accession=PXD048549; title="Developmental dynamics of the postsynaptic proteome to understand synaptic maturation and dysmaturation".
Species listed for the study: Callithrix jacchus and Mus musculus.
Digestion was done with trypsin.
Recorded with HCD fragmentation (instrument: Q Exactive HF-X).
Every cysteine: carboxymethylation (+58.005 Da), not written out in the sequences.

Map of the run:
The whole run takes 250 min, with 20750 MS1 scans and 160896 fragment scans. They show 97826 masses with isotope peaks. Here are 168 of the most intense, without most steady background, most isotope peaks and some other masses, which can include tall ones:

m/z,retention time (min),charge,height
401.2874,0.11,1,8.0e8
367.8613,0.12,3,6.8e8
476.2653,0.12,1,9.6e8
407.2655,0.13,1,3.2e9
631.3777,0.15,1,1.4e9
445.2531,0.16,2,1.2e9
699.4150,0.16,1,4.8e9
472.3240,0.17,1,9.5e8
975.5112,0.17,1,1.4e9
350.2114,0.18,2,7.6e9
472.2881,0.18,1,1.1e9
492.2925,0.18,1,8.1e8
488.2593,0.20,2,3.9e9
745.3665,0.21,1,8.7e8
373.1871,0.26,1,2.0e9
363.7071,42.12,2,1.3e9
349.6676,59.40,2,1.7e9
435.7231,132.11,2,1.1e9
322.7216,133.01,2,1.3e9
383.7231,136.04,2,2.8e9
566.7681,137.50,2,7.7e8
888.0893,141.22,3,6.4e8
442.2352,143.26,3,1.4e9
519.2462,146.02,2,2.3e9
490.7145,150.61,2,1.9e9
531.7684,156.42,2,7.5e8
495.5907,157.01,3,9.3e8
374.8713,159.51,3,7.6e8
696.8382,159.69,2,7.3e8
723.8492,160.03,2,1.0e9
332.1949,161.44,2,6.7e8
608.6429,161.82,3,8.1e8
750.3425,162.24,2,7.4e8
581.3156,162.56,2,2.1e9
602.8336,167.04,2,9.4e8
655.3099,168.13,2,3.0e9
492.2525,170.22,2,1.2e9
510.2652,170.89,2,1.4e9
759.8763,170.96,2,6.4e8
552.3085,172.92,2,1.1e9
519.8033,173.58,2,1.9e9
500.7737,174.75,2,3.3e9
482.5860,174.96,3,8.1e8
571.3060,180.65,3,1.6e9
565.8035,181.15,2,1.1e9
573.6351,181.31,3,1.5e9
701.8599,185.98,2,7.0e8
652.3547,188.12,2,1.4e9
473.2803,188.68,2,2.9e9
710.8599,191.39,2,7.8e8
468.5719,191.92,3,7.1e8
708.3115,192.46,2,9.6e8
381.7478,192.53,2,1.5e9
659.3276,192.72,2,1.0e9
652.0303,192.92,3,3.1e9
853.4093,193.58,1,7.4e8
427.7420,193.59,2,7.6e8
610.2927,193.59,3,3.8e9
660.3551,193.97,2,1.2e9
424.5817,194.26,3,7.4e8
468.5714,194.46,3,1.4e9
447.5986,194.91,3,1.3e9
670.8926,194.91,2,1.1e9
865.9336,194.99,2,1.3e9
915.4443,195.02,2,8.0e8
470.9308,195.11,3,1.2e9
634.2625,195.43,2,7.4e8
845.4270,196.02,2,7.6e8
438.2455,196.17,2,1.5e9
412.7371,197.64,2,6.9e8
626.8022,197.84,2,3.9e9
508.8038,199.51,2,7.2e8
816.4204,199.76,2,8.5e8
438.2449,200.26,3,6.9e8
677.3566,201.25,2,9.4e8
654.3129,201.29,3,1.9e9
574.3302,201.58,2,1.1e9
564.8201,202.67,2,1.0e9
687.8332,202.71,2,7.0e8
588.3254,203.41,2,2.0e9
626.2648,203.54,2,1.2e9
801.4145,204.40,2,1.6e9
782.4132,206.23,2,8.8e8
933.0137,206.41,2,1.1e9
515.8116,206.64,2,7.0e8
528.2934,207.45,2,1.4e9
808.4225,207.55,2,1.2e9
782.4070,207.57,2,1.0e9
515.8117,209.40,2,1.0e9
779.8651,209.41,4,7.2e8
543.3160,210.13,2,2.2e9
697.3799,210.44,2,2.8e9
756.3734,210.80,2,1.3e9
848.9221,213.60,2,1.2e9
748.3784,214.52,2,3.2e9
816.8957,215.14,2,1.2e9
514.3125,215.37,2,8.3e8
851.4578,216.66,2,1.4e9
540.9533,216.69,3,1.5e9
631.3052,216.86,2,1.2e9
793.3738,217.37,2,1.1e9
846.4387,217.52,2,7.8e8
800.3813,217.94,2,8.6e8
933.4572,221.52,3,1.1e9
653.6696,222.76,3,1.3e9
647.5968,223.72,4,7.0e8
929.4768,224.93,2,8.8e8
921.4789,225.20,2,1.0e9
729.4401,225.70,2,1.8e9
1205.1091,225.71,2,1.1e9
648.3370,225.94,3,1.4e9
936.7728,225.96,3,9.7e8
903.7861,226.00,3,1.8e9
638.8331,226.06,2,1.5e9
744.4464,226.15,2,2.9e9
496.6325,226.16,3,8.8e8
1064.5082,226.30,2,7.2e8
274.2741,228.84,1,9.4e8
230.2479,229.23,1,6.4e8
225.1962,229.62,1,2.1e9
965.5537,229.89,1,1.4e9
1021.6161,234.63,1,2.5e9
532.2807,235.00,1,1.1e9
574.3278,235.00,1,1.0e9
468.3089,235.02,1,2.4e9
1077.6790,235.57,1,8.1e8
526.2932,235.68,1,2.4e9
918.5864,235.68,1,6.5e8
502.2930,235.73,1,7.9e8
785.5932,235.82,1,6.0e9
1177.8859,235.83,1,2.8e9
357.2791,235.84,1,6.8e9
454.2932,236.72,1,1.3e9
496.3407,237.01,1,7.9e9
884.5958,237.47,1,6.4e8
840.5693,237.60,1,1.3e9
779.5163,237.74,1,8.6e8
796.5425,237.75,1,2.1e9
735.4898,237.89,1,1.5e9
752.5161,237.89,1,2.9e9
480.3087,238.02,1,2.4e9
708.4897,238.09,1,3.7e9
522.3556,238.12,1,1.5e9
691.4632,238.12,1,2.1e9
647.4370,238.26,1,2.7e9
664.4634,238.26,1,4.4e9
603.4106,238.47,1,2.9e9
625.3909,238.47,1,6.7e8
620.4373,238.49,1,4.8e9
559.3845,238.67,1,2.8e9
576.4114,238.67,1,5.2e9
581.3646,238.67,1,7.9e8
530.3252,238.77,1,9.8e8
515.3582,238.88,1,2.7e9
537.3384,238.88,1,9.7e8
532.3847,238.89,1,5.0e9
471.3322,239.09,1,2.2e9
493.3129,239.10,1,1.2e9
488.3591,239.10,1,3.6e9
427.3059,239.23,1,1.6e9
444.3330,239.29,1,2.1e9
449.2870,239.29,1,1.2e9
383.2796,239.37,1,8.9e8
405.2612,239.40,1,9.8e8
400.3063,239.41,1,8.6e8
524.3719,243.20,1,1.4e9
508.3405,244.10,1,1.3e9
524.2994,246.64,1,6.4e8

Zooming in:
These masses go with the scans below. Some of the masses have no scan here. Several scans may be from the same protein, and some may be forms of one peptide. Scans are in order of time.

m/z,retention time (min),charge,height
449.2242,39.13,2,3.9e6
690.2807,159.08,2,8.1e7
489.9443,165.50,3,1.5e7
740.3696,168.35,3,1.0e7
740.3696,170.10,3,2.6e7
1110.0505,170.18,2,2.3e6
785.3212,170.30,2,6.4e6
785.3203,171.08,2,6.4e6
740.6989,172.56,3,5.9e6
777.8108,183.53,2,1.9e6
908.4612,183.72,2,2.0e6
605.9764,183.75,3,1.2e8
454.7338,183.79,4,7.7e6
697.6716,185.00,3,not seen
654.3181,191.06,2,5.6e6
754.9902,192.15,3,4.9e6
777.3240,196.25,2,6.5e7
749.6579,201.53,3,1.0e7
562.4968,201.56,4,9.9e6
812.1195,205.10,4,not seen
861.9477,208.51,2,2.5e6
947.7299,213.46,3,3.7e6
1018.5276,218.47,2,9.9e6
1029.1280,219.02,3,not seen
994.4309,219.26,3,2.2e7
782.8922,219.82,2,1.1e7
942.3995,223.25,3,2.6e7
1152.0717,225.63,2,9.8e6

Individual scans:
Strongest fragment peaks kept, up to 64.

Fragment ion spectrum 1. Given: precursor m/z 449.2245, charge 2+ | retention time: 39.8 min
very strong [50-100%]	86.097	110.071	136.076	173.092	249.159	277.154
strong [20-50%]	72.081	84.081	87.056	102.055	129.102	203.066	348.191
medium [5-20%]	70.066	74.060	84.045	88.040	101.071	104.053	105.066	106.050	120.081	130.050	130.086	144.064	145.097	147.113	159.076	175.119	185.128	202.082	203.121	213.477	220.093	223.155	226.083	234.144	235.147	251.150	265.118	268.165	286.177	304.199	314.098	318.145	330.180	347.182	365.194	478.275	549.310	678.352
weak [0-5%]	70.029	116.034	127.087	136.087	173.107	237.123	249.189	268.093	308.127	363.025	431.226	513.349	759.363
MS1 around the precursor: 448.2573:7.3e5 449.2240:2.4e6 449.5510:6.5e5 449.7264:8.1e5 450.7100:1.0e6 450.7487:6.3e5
Peptide matches:
- HLNLAENS 99%
Source protein: Protein kinase C and casein kinase substrate in neurons protein 1 (PACSIN1, F7A7B8)
Peak labels: 110.071 -> Imm-H; 86.097 -> Imm-L/I; 87.056 -> Imm-N; 203.066 -> y2-NH3; 102.055 -> Imm-E; 84.045 -> Imm-E-H2O; 251.150 -> b2; 478.275 -> b4; 365.194 -> b3; 106.050 -> y1; 202.082 -> y2-H2O; 549.310 -> b5; 88.040 -> y1-H2O; 220.093 -> y2; 223.155 -> a2; 347.182 -> b3-H2O; 678.352 -> b6

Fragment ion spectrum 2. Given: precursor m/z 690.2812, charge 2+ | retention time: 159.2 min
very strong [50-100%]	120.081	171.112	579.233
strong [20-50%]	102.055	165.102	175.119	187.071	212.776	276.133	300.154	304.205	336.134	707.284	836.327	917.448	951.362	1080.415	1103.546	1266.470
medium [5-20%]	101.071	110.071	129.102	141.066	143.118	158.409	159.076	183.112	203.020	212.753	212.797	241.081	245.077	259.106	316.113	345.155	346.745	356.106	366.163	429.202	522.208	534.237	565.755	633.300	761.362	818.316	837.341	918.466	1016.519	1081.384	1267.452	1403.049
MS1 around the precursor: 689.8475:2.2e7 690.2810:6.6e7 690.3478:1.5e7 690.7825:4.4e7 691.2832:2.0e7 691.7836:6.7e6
Peptide matches:
- LGEEDEQGWCR 99%
Source protein: Protein kinase C and casein kinase substrate in neurons protein 1 (PACSIN1, F7A7B8)
Peak labels: 171.112 -> b2; 579.233 -> y4; 951.362 -> y7; 336.134 -> y2; 102.055 -> Imm-E; 707.284 -> y5; 836.327 -> y6; 1266.470 -> y10; 1080.415 -> y8; 300.154 -> b3; 175.119 -> y1; 522.208 -> y3; 316.113 -> internal GEE; 143.118 -> a2; 429.202 -> b4; 818.316 -> y6-H2O; 101.071 -> Imm-Q

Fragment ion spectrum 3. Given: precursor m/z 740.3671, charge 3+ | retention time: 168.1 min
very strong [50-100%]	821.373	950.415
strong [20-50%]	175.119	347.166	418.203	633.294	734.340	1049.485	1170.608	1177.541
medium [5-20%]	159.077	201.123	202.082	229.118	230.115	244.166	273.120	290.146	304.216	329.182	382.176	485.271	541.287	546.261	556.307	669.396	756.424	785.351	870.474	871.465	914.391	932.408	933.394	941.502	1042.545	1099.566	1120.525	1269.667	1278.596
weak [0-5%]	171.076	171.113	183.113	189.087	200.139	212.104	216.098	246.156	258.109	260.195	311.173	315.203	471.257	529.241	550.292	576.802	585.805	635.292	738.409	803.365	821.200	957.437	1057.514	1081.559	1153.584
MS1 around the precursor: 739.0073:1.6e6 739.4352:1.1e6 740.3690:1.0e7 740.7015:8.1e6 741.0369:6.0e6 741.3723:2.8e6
Peptide matches:
- KAEGVALSNATGAVESTSQAGDR 99%
Source protein: Protein kinase C and casein kinase substrate in neurons protein 1 (PACSIN1, F7A7B8)
Peak labels: 950.415 -> y9; 821.373 -> y8; 633.294 -> y6; 734.340 -> y7; 1170.608 -> b13; 1049.485 -> y10; 418.203 -> y4; 175.119 -> y1; 1177.541 -> y12; 347.166 -> y3; 932.408 -> y9-H2O; 546.261 -> y5; 485.271 -> b5; 229.118 -> internal VE; 669.396 -> b7; 941.502 -> b10; 556.307 -> b6; 870.474 -> b9; 541.287 -> b12-H2O 2+; 1120.525 -> y11; 201.123 -> internal LS; 1278.596 -> y13; 329.182 -> b3; 159.077 -> internal TG; 1269.667 -> b14; 230.115 -> internal ATG; 933.394 -> y9-NH3; 1042.545 -> b11; 1099.566 -> b12; 202.082 -> internal SN; 290.146 -> y2; 756.424 -> b8; 273.120 -> y2-NH3; 212.104 -> internal ATG-H2O; 1153.584 -> b13-NH3; 171.113 -> internal VA; 576.802 -> b13-H2O 2+; 471.257 -> b10 2+; 183.113 -> b2-NH3; 529.241 -> y5-NH3; 171.076 -> internal ST-H2O; 550.292 -> b12 2+; 803.365 -> y8-H2O; 585.805 -> b13 2+; 200.139 -> b2; 1081.559 -> b12-H2O; 738.409 -> b8-H2O; 216.098 -> internal SQ; 189.087 -> internal ST; 258.109 -> internal AEG; 311.173 -> b3-H2O

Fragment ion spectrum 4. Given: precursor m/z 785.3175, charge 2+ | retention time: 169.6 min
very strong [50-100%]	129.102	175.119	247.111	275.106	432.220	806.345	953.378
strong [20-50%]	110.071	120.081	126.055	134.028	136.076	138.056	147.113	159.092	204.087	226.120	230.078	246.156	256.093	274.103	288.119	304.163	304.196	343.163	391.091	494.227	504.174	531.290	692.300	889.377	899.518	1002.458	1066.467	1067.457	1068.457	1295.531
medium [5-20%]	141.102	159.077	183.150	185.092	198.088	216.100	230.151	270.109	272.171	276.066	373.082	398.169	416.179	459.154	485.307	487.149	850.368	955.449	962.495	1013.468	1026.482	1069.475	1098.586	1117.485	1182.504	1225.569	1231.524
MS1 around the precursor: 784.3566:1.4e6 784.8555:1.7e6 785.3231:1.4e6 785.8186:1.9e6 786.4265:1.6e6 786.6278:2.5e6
Peptide matches:
- LCNDLM[Oxidation]NCVQER 99%
Source protein: Protein kinase C and casein kinase substrate in neurons protein 1 (PACSIN1, F7A7B8)
Peak labels: 247.111 -> a2; 806.345 -> y6; 175.119 -> y1; 953.378 -> y7; 275.106 -> b2; 432.220 -> y3; 889.377 -> y7-CH4SO; 304.163 -> y2; 692.300 -> y5; 531.290 -> y4; 504.174 -> b4; 391.091 -> internal CND; 1066.467 -> y8; 343.163 -> internal NDL; 1295.531 -> y10; 487.149 -> b4-NH3

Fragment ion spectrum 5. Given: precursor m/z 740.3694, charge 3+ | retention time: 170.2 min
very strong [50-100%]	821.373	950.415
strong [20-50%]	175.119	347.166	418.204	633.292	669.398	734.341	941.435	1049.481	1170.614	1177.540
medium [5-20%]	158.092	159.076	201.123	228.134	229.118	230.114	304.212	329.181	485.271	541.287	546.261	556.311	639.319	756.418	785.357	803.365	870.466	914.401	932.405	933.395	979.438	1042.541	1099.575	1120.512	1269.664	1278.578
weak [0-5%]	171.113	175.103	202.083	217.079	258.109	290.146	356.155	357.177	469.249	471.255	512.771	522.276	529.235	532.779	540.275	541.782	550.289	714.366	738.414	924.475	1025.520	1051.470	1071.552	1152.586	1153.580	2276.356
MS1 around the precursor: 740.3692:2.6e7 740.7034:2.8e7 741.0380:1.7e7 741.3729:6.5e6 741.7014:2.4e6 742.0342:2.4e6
The same precursor as scan 3, but 2 min later. Recurring here: scan 3's y6, y7, y8, y9, y10, y11, y12 and y13.
Peptide matches:
- KAEGVALSNATGAVESTSQAGDR 99%
Source protein: Protein kinase C and casein kinase substrate in neurons protein 1 (PACSIN1, F7A7B8)
Peak labels: 950.415 -> y9; 821.373 -> y8; 633.292 -> y6; 1049.481 -> y10; 1170.614 -> b13; 175.119 -> y1; 734.341 -> y7; 418.204 -> y4; 347.166 -> y3; 1177.540 -> y12; 669.398 -> b7; 870.466 -> b9; 546.261 -> y5; 485.271 -> b5; 932.405 -> y9-H2O; 556.311 -> b6; 541.287 -> b12-H2O 2+; 1099.575 -> b12; 329.181 -> b3; 229.118 -> internal VE; 1278.578 -> y13; 1269.664 -> b14; 1120.512 -> y11; 228.134 -> internal GVA; 201.123 -> internal LS; 230.114 -> internal ATG; 1042.541 -> b11; 756.418 -> b8; 933.395 -> y9-NH3; 159.076 -> internal TG; 803.365 -> y8-H2O; 158.092 -> y1-NH3; 357.177 -> internal AEGV; 1153.580 -> b13-NH3; 202.083 -> internal SN; 290.146 -> y2; 171.113 -> internal VA; 529.235 -> y5-NH3; 924.475 -> b10-NH3; 512.771 -> b11-H2O 2+; 550.289 -> b12 2+; 258.109 -> internal AEG; 471.255 -> b10 2+; 541.782 -> b12-NH3 2+; 738.414 -> b8-H2O; 217.079 -> internal ES; 1025.520 -> b11-NH3

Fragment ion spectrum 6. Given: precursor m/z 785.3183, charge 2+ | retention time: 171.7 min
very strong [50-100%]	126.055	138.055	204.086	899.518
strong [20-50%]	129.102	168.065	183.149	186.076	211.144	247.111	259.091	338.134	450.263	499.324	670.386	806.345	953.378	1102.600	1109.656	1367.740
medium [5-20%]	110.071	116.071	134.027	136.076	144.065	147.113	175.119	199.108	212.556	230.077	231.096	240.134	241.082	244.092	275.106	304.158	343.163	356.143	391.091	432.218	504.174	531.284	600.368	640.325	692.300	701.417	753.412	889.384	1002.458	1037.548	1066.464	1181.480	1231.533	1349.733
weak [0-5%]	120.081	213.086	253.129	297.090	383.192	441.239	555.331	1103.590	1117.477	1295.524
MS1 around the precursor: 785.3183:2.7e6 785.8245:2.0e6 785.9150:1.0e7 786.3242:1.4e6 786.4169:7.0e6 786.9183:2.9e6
The same precursor as scan 4, but 2 min later. Recurring here: scan 4's y2, y3, y4, y5, y6, y7, y8 and y10.
Peptide matches:
- LCNDLM[Oxidation]NCVQER 99%
Source protein: Protein kinase C and casein kinase substrate in neurons protein 1 (PACSIN1, F7A7B8)
Peak labels: 247.111 -> a2; 806.345 -> y6; 953.378 -> y7; 275.106 -> b2; 175.119 -> y1; 432.218 -> y3; 889.384 -> y7-CH4SO; 504.174 -> b4; 692.300 -> y5; 531.284 -> y4; 304.158 -> y2; 1002.458 -> y8-CH4SO; 1066.464 -> y8; 1231.533 -> y10-CH4SO; 1181.480 -> y9; 1295.524 -> y10

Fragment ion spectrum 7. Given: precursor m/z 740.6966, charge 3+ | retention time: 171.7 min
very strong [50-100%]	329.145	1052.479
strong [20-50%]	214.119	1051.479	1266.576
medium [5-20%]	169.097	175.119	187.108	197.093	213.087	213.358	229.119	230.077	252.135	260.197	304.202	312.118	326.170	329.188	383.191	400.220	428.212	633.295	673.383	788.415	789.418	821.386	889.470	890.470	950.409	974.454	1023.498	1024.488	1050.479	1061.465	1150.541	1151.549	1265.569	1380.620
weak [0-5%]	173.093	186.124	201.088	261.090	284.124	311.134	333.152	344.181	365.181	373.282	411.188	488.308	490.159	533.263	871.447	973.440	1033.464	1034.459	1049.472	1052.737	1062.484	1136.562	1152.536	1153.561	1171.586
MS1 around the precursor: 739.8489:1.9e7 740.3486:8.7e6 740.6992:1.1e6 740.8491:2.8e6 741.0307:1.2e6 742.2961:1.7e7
Peptide matches: no reliable match

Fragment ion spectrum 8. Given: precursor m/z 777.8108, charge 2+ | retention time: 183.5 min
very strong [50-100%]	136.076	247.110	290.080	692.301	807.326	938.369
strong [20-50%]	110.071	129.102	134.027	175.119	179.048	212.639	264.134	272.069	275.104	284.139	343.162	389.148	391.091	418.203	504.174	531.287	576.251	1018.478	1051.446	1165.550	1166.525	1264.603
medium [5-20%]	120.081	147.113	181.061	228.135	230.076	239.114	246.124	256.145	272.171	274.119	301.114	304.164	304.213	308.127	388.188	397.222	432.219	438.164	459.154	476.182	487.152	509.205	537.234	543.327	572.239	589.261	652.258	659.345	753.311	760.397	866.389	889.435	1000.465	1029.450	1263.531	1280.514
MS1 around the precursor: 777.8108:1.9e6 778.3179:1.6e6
Compared with scan 4, this peptide measures about 15.01 Da lighter. Shared peaks include scan 4's b2, b4, y1, y2, y3, y4 and y5. Shifted by that mass: scan 4's y7 to 938.369, y8 to 1051.446, y10 to 1280.514.
Peptide matches:
- LCNDLMN[Deamidated]CVQER 99%
Source protein: Protein kinase C and casein kinase substrate in neurons protein 1 (PACSIN1, F7A7B8)
Peak labels: 807.326 -> y6; 938.369 -> y7; 247.110 -> a2; 692.301 -> y5; 175.119 -> y1; 275.104 -> b2; 504.174 -> b4; 391.091 -> internal CND; 389.148 -> b3; 1051.446 -> y8; 343.162 -> internal NDL; 531.287 -> y4; 1280.514 -> y10; 304.164 -> y2; 432.219 -> y3; 487.152 -> b4-NH3; 476.182 -> a4

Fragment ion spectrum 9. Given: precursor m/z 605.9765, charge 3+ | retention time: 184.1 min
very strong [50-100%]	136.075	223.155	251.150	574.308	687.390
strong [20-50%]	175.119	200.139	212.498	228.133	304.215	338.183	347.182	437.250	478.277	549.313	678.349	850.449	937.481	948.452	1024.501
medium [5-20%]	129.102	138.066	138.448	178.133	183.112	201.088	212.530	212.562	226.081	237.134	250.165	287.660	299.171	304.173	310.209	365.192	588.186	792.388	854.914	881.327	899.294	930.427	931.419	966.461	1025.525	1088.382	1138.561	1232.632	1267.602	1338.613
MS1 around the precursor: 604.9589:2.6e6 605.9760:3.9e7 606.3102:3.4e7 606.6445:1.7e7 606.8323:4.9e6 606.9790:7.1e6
Against scan 1, the neutral mass is about 918.47 Da heavier. Recurring here: scan 1's b2, b3, b4, b5 and b6. Moved by the same mass: scan 1's y2 to 1138.561 (y9 here).
Peptide matches:
- HLNLAENSSYIHVYR 99%
Source protein: Protein kinase C and casein kinase substrate in neurons protein 1 (PACSIN1, F7A7B8)
Peak labels: 574.308 -> y4; 136.075 -> Imm-Y; 223.155 -> a2; 251.150 -> b2; 687.390 -> y5; 175.119 -> y1; 437.250 -> y3; 549.313 -> b5; 228.133 -> internal LN; 478.277 -> b4; 850.449 -> y6; 937.481 -> y7; 338.183 -> y2; 200.139 -> internal LN-CO; 678.349 -> b6; 347.182 -> b3-H2O; 948.452 -> b9-H2O; 365.192 -> b3; 1138.561 -> y9; 201.088 -> internal AE; 966.461 -> b9; 299.171 -> internal NLA; 792.388 -> b7; 287.660 -> y4 2+; 1267.602 -> y10; 237.134 -> internal HV

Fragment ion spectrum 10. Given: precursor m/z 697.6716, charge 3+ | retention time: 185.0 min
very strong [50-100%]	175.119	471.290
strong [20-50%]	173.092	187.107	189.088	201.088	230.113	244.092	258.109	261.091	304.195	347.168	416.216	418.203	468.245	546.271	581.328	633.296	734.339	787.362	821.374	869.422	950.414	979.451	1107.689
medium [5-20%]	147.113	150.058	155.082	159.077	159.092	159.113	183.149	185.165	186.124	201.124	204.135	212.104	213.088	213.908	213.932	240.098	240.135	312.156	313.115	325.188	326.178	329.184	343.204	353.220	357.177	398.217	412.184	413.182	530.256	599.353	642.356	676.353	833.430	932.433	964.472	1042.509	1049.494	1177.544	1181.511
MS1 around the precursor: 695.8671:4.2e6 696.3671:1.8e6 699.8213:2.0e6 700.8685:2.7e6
Compared with scan 3, this peptide measures about 128.09 Da lighter. Shared peaks include that scan's y4, y5, y6, y7, y8, y9, y10 and y12. Moved by the same mass: scan 3's b5 to 357.177 (b4 here), b13 to 1042.509 (b12 here).
Peptide matches:
- AEGVALSNATGAVESTSQAGDR 99%
Source protein: Protein kinase C and casein kinase substrate in neurons protein 1 (PACSIN1, F7A7B8)
Peak labels: 175.119 -> y1; 821.374 -> y8; 950.414 -> y9; 633.296 -> y6; 734.339 -> y7; 258.109 -> b3; 201.088 -> b2; 244.092 -> internal AGD; 230.113 -> a3; 418.203 -> y4; 173.092 -> a2; 347.168 -> y3; 546.271 -> y5; 329.184 -> a4; 1049.494 -> y10; 357.177 -> b4; 1177.544 -> y12; 1042.509 -> b12; 240.098 -> b3-H2O

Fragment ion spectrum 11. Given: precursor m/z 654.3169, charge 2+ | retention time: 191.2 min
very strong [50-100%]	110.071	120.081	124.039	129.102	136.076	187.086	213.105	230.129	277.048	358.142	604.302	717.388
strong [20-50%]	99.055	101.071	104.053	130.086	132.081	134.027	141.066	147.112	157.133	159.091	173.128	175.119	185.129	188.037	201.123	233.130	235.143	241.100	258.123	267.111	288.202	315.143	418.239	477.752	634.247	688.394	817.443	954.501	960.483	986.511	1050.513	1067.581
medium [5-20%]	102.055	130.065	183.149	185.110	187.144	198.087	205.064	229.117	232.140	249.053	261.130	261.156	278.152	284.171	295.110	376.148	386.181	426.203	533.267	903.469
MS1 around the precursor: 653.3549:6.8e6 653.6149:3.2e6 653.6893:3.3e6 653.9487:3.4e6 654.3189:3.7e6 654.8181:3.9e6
Peptide matches:
- AWGAIM[Oxidation]TEADKV 25%
- anything else 75%
Source protein: Protein kinase C and casein kinase substrate in neurons protein 1 (PACSIN1, F7A7B8), if the peptide is right
Peak labels: 230.129 -> a2; 258.123 -> b2; 159.091 -> Imm-W; 315.143 -> b3; 1050.513 -> y10; 986.511 -> y10-CH4SO; 104.053 -> Imm-M; 386.181 -> b4; 102.055 -> Imm-E

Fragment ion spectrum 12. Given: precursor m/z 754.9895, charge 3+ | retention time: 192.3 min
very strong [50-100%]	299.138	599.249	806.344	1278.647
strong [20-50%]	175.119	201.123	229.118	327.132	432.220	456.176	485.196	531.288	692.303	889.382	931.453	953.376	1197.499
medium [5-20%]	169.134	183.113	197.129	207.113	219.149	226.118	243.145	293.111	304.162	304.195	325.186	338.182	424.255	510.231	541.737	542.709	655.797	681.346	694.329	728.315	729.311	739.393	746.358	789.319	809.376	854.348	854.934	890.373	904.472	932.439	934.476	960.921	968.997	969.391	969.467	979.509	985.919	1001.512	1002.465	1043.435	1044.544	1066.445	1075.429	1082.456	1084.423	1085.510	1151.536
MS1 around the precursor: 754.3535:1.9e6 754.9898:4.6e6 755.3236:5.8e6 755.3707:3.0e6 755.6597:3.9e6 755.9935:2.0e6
Compared with scan 6, this peptide measures about 693.32 Da heavier. Shared peaks include that scan's y1, y2, y3, y4, y5, y6 and y7. Shifted by that mass: that scan's b4 to 1197.499 (b10 here).
Peptide matches:
- IDDGHRLCNDLM[Oxidation]NCVQER 99%
Source protein: Protein kinase C and casein kinase substrate in neurons protein 1 (PACSIN1, F7A7B8)
Peak labels: 806.344 -> y6; 599.249 -> b10 2+; 889.382 -> y7-CH4SO; 953.376 -> y7; 175.119 -> y1; 692.303 -> y5; 1197.499 -> b10; 201.123 -> a2; 432.220 -> y3; 531.288 -> y4; 229.118 -> b2; 1002.465 -> y8-CH4SO; 694.329 -> b6; 655.797 -> b11 2+; 304.162 -> y2; 1075.429 -> y17 2+; 789.319 -> y6-NH3; 1082.456 -> b9; 729.311 -> b12 2+; 541.737 -> b9 2+; 1043.435 -> y17-CH4SO 2+

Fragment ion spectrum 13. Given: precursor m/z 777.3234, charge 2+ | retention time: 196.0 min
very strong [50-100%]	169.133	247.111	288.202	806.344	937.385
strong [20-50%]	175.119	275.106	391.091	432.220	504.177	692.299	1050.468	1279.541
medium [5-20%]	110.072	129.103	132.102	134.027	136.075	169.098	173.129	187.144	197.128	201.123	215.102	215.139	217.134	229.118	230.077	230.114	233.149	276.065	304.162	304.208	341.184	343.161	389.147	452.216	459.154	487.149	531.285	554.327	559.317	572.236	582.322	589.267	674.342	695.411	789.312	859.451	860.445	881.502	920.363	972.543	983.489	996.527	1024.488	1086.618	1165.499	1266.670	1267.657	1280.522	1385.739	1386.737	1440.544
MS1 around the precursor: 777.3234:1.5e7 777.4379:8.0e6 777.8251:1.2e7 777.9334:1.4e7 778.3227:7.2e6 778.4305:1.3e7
Against scan 8, this peptide measures about 0.97 Da lighter. Shared peaks include that scan's b2, b3, b4, y1, y2, y3, y4 and y5. Moved by the same mass: scan 8's y6 to 806.344, y7 to 937.385, y8 to 1050.468, y10 to 1279.541.
Peptide matches:
- LCNDLMNCVQER 99%
Source protein: Protein kinase C and casein kinase substrate in neurons protein 1 (PACSIN1, F7A7B8)
Peak labels: 937.385 -> y7; 247.111 -> a2; 806.344 -> y6; 175.119 -> y1; 275.106 -> b2; 1050.468 -> y8; 692.299 -> y5; 391.091 -> internal CND; 504.177 -> b4; 432.220 -> y3; 1279.541 -> y10; 531.285 -> y4; 343.161 -> internal NDL; 1165.499 -> y9; 304.162 -> y2; 230.077 -> internal ND; 487.149 -> b4-NH3; 276.065 -> internal CN; 201.123 -> internal DL-CO; 229.118 -> internal DL; 1440.544 -> y11; 389.147 -> b3; 920.363 -> y7-NH3; 789.312 -> y6-NH3

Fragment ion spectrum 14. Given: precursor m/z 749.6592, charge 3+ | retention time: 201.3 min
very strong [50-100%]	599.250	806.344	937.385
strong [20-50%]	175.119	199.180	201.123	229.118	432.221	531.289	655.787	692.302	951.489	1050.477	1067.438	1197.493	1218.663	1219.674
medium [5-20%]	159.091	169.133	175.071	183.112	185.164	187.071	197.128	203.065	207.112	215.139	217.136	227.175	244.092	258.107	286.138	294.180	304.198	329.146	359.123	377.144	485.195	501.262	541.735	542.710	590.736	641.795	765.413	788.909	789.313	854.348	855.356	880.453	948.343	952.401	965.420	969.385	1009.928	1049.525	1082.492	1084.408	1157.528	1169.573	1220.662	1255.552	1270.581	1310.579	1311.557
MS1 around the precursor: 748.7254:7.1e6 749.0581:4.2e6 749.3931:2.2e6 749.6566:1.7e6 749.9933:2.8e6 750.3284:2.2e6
Against scan 12, this peptide measures about 15.99 Da lighter. Shared peaks include that scan's b10, b10 2+, b11 2+, y1, y3, y4, y5 and y6. Shifted by that mass, divided by the ion's charge: that scan's y7 to 937.385, y17 2+ to 1067.438.
Peptide matches:
- IDDGHRLCNDLMNCVQER 99%
Source protein: Protein kinase C and casein kinase substrate in neurons protein 1 (PACSIN1, F7A7B8)
Peak labels: 806.344 -> y6; 599.250 -> b10 2+; 937.385 -> y7; 692.302 -> y5; 175.119 -> y1; 1197.493 -> b10; 201.123 -> a2; 531.289 -> y4; 432.221 -> y3; 229.118 -> b2; 1050.477 -> y8; 1067.438 -> y17 2+; 655.787 -> b11 2+; 952.401 -> y15 2+; 1009.928 -> y16 2+; 1310.579 -> b11; 789.313 -> y6-NH3; 590.736 -> b10-NH3 2+; 541.735 -> b9 2+; 258.107 -> internal QE

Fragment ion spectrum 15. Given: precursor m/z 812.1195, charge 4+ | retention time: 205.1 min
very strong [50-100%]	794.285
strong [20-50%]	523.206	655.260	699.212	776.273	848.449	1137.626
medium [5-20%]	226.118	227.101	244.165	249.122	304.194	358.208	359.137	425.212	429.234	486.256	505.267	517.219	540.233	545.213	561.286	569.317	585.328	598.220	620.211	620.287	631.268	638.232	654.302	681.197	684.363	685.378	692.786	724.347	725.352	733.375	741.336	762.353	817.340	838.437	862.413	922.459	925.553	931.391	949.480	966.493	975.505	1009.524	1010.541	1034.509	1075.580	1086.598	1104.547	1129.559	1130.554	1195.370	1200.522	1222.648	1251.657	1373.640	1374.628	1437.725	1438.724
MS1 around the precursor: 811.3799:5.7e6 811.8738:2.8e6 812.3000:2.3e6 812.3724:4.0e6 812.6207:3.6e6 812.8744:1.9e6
Peptide matches:
- STSGPGM[Oxidation]PM[Oxidation]NWPQFEEWNPDLPHTTTKK 60%
- anything else 40%
Source protein: Protein kinase C and casein kinase substrate in neurons protein 1 (PACSIN1, F7A7B8), if the peptide is right
Peak labels: 1137.626 -> y10; 1034.509 -> y17 2+; 358.208 -> y6 2+; 569.317 -> y10 2+; 925.553 -> y8; 1251.657 -> y11

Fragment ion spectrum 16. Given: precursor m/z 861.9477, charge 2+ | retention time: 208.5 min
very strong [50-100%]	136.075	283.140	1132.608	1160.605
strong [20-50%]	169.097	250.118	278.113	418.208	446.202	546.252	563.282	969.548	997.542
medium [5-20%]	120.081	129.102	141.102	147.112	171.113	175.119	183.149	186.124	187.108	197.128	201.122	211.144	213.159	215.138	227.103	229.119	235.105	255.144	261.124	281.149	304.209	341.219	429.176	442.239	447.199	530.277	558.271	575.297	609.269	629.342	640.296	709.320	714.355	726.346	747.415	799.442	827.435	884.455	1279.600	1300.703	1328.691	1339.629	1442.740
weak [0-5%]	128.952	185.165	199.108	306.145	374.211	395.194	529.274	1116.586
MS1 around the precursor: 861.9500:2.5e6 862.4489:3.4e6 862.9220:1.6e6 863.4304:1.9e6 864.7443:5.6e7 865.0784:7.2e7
Peptide matches:
- GRLDSGQLGLYPANYV 99%
Source protein: Protein kinase C and casein kinase substrate in neurons protein 1 (PACSIN1, F7A7B8)
Peak labels: 1160.605 -> b11; 136.075 -> Imm-Y; 283.140 -> internal PAN; 1132.608 -> a11; 563.282 -> y5; 997.542 -> b10; 446.202 -> internal YPAN; 250.118 -> internal NY-CO; 969.548 -> a10; 278.113 -> internal NY; 169.097 -> internal PA; 546.252 -> y5-NH3; 281.149 -> y2; 884.455 -> b9; 1442.740 -> b14; 726.346 -> y6; 827.435 -> b8; 442.239 -> b4; 1328.691 -> b13; 141.102 -> internal PA-CO; 714.355 -> b7; 201.122 -> internal LD-CO; 799.442 -> a8; 1300.703 -> a13; 261.124 -> internal YP; 709.320 -> y6-NH3; 171.113 -> internal LG; 629.342 -> b12 2+; 229.119 -> internal LD; 395.194 -> y3; 529.274 -> b5

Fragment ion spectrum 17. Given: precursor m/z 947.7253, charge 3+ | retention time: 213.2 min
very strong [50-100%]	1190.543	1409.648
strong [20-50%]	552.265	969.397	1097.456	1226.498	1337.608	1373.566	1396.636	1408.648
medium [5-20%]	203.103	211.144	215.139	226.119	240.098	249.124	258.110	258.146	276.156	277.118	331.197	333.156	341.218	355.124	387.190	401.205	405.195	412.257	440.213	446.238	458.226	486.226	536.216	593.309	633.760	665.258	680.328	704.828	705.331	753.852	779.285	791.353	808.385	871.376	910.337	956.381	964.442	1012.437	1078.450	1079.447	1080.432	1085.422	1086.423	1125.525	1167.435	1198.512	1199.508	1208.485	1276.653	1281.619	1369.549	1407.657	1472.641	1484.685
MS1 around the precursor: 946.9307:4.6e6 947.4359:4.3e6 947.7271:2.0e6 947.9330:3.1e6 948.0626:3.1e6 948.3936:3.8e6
Peptide matches:
- TTPQYM[Oxidation]ENMEQVFEQCQQFEEK 55%
- TTPQYMENM[Oxidation]EQVFEQCQQFEEK 45%
The peaks do not settle the modification site.
Source protein: Protein kinase C and casein kinase substrate in neurons protein 1 (PACSIN1, F7A7B8)
Peak labels for the first candidate: 1373.566 -> y10; 969.397 -> y7; 1226.498 -> y9; 552.265 -> y4; 1097.456 -> y8; 1080.432 -> y8-NH3; 1079.447 -> y8-H2O; 258.146 -> y2-H2O; 387.190 -> y3-H2O; 276.156 -> y2; 808.385 -> y6; 405.195 -> y3; 680.328 -> y5; 203.103 -> b2; 665.258 -> internal PQYM[Oxidation]E; 791.353 -> y6-NH3; 1472.641 -> y11; 1208.485 -> y9-H2O; 536.216 -> internal PQYM[Oxidation]; 1369.549 -> b11

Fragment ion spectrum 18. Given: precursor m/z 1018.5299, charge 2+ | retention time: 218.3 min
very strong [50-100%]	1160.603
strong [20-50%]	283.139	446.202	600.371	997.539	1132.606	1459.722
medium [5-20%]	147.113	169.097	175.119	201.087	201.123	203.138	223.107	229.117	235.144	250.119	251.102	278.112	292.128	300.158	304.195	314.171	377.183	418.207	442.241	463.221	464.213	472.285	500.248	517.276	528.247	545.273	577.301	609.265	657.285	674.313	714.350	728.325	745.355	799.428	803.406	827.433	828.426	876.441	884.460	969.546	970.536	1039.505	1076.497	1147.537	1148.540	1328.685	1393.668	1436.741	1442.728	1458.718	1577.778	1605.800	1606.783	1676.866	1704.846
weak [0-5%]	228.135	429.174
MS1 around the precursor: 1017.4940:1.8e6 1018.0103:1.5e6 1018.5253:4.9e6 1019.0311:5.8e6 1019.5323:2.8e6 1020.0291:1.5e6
Against scan 16, this peptide measures about 313.16 Da heavier. Recurring here: scan 16's b4, b7, b8, b9, b10, b11, b13 and b14. Shifted by that mass: scan 16's y5 to 876.441 (y8 here), y6 to 1039.505 (y9 here).
Peptide matches:
- GRLDSGQLGLYPANYVEAI 99%
Source protein: Protein kinase C and casein kinase substrate in neurons protein 1 (PACSIN1, F7A7B8)
Peak labels: 1160.603 -> b11; 997.539 -> b10; 446.202 -> internal YPAN; 283.139 -> internal PAN; 1132.606 -> a11; 876.441 -> y8; 674.313 -> internal PANYVE; 969.546 -> a10; 545.273 -> internal PANYV; 1442.728 -> b14; 827.433 -> b8; 714.350 -> b7; 1328.685 -> b13; 803.406 -> b15 2+; 442.241 -> b4; 203.138 -> y2; 884.460 -> b9; 1605.800 -> b15; 377.183 -> internal NYV; 1676.866 -> a16; 1704.846 -> b16; 1039.505 -> y9; 1577.778 -> y15-NH3; 314.171 -> y3-H2O

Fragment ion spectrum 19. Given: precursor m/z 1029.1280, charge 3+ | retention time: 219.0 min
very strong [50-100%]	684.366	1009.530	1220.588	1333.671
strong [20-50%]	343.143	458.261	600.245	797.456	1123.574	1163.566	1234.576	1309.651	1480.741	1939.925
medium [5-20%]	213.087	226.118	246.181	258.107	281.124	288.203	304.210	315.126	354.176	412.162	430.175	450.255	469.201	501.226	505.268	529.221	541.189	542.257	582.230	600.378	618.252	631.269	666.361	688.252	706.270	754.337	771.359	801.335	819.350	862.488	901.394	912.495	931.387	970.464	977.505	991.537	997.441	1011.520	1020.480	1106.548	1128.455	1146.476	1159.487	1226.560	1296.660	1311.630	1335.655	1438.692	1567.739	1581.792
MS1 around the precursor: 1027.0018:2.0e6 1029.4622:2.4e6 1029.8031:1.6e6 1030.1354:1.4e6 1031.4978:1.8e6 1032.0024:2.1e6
Peptide matches:
- STSGPGMPMNWPQFEEWNPDLPHTTTK 90%
Source protein: Protein kinase C and casein kinase substrate in neurons protein 1 (PACSIN1, F7A7B8)
Peak labels: 1009.530 -> y9; 684.366 -> y6; 1123.574 -> y10; 797.456 -> y7; 1939.925 -> y16; 343.143 -> internal PMN; 1309.651 -> y11; 1234.576 -> y20 2+; 600.245 -> b7-H2O; 631.269 -> internal PQFEE; 529.221 -> internal PMNW; 226.118 -> internal PQ; 505.268 -> y9 2+; 618.252 -> b7; 1438.692 -> y12; 213.087 -> internal PD; 970.464 -> y16 2+; 1146.476 -> b11; 1106.548 -> y10-NH3; 450.255 -> y4; 430.175 -> internal EWN; 412.162 -> internal EWN-H2O; 469.201 -> b6-H2O; 1567.739 -> y13; 315.126 -> b4-H2O; 1128.455 -> b11-H2O; 666.361 -> y6-H2O; 258.107 -> b3-H2O; 754.337 -> internal PMNWPQ

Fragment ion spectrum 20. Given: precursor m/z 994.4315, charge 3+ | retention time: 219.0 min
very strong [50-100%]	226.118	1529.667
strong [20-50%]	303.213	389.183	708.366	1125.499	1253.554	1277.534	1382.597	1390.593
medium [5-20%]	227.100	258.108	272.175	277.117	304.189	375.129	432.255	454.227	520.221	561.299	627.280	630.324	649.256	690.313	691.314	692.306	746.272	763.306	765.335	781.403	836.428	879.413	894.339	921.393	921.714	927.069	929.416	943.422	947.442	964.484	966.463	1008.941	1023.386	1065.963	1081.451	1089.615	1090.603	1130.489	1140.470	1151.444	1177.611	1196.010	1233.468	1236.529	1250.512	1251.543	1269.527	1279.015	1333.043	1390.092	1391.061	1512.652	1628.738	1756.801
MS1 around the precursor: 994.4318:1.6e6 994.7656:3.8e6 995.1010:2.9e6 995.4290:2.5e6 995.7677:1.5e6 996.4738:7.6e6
Peptide matches:
- TTPQYMENMEQVFEQCQQFEEKR 99%
Source protein: Protein kinase C and casein kinase substrate in neurons protein 1 (PACSIN1, F7A7B8)
Peak labels: 226.118 -> internal PQ; 1529.667 -> y11; 1277.534 -> y19 2+; 1382.597 -> y10; 1125.499 -> y8; 389.183 -> internal PQY; 1253.554 -> y9; 303.213 -> y2; 708.366 -> y5; 1390.593 -> y21 2+ isotope; 964.484 -> y7; 1628.738 -> y12; 1196.010 -> y18 2+; 763.306 -> internal PQYMEN; 836.428 -> y6; 561.299 -> y4; 927.069 -> y21 3+; 432.255 -> y3; 765.335 -> y11 2+; 1130.489 -> y17 2+; 1065.963 -> y16 2+; 1390.092 -> y21 2+; 520.221 -> internal PQYM; 277.117 -> internal FE; 943.422 -> y14 2+; 1756.801 -> y13; 258.108 -> internal EQ; 1512.652 -> y11-NH3; 1236.529 -> y9-NH3; 1008.941 -> y15 2+; 627.280 -> y9 2+; 1333.043 -> y20-NH3 2+

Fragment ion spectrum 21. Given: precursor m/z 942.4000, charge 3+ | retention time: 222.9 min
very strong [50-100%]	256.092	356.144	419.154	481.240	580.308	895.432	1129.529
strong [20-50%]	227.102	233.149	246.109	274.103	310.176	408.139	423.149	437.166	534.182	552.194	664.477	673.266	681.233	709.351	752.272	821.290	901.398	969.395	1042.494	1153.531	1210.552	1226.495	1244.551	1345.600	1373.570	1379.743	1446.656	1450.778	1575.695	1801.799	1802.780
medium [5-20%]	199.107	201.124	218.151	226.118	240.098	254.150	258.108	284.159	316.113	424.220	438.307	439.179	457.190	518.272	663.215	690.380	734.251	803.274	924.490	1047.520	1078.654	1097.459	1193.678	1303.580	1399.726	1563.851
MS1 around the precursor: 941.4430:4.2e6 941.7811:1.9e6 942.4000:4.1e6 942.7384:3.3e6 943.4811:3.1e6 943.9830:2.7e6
Against scan 20, this peptide measures about 156.09 Da lighter. Moved by the same mass: scan 20's y8 to 969.395 (y7 here), y9 to 1097.459 (y8 here), y10 to 1226.495 (y9 here), y11 to 1373.570 (y10 here).
Peptide matches:
- TTPQYMENMEQVFEQCQQFEEK 60%
- anything else 40%
Source protein: Protein kinase C and casein kinase substrate in neurons protein 1 (PACSIN1, F7A7B8), if the peptide is right
Peak labels: 1373.570 -> y10; 969.395 -> y7; 1226.495 -> y9; 1097.459 -> y8

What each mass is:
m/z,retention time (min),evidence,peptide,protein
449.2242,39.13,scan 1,HLNLAENS,PACSIN1
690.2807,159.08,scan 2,LGEEDEQGWCR,PACSIN1
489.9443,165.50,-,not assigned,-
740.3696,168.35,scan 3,KAEGVALSNATGAVESTSQAGDR,PACSIN1
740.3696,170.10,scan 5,KAEGVALSNATGAVESTSQAGDR,PACSIN1
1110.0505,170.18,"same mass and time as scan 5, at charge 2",KAEGVALSNATGAVESTSQAGDR,PACSIN1
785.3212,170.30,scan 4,LCNDLM[Oxidation]NCVQER,PACSIN1
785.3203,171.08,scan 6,LCNDLM[Oxidation]NCVQER,PACSIN1
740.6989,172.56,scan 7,not assigned,-
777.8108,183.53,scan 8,LCNDLMN[Deamidated]CVQER,PACSIN1
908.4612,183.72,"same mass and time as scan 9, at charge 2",HLNLAENSSYIHVYR,PACSIN1
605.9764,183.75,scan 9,HLNLAENSSYIHVYR,PACSIN1
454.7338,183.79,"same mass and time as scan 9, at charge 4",HLNLAENSSYIHVYR,PACSIN1
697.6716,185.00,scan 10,AEGVALSNATGAVESTSQAGDR,PACSIN1
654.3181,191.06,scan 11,AWGAIM[Oxidation]TEADKV (only a guess),"PACSIN1, if the peptide is right"
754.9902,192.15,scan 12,IDDGHRLCNDLM[Oxidation]NCVQER,PACSIN1
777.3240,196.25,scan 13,LCNDLMNCVQER,PACSIN1
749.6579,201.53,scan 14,IDDGHRLCNDLMNCVQER,PACSIN1
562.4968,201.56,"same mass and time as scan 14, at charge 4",IDDGHRLCNDLMNCVQER,PACSIN1
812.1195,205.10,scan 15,STSGPGM[Oxidation]PM[Oxidation]NWPQFEEWNPDLPHTTTKK (uncertain),"PACSIN1, if the peptide is right"
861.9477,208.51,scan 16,GRLDSGQLGLYPANYV,PACSIN1
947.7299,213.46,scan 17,TTPQYM[Oxidation]ENMEQVFEQCQQFEEK (site uncertain),PACSIN1
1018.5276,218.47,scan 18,GRLDSGQLGLYPANYVEAI,PACSIN1
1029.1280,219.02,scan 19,STSGPGMPMNWPQFEEWNPDLPHTTTK,PACSIN1
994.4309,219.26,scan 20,TTPQYMENMEQVFEQCQQFEEKR,PACSIN1
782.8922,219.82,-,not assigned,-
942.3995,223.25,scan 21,TTPQYMENMEQVFEQCQQFEEK (uncertain),"PACSIN1, if the peptide is right"
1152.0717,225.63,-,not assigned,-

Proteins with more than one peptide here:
- Scans 1, 2, 3, 4, 5, 6, 8, 9, 10, 12, 13, 14, 16, 17, 18, 19 and 20: 12 peptides of Protein kinase C and casein kinase substrate in neurons protein 1 (PACSIN1, F7A7B8). These scans cover residues 32-49, 219-241, 255-269, 289-315, 322-344 and 415-444 of its 444 residues. Scans 11, 15 and 21 may belong here too.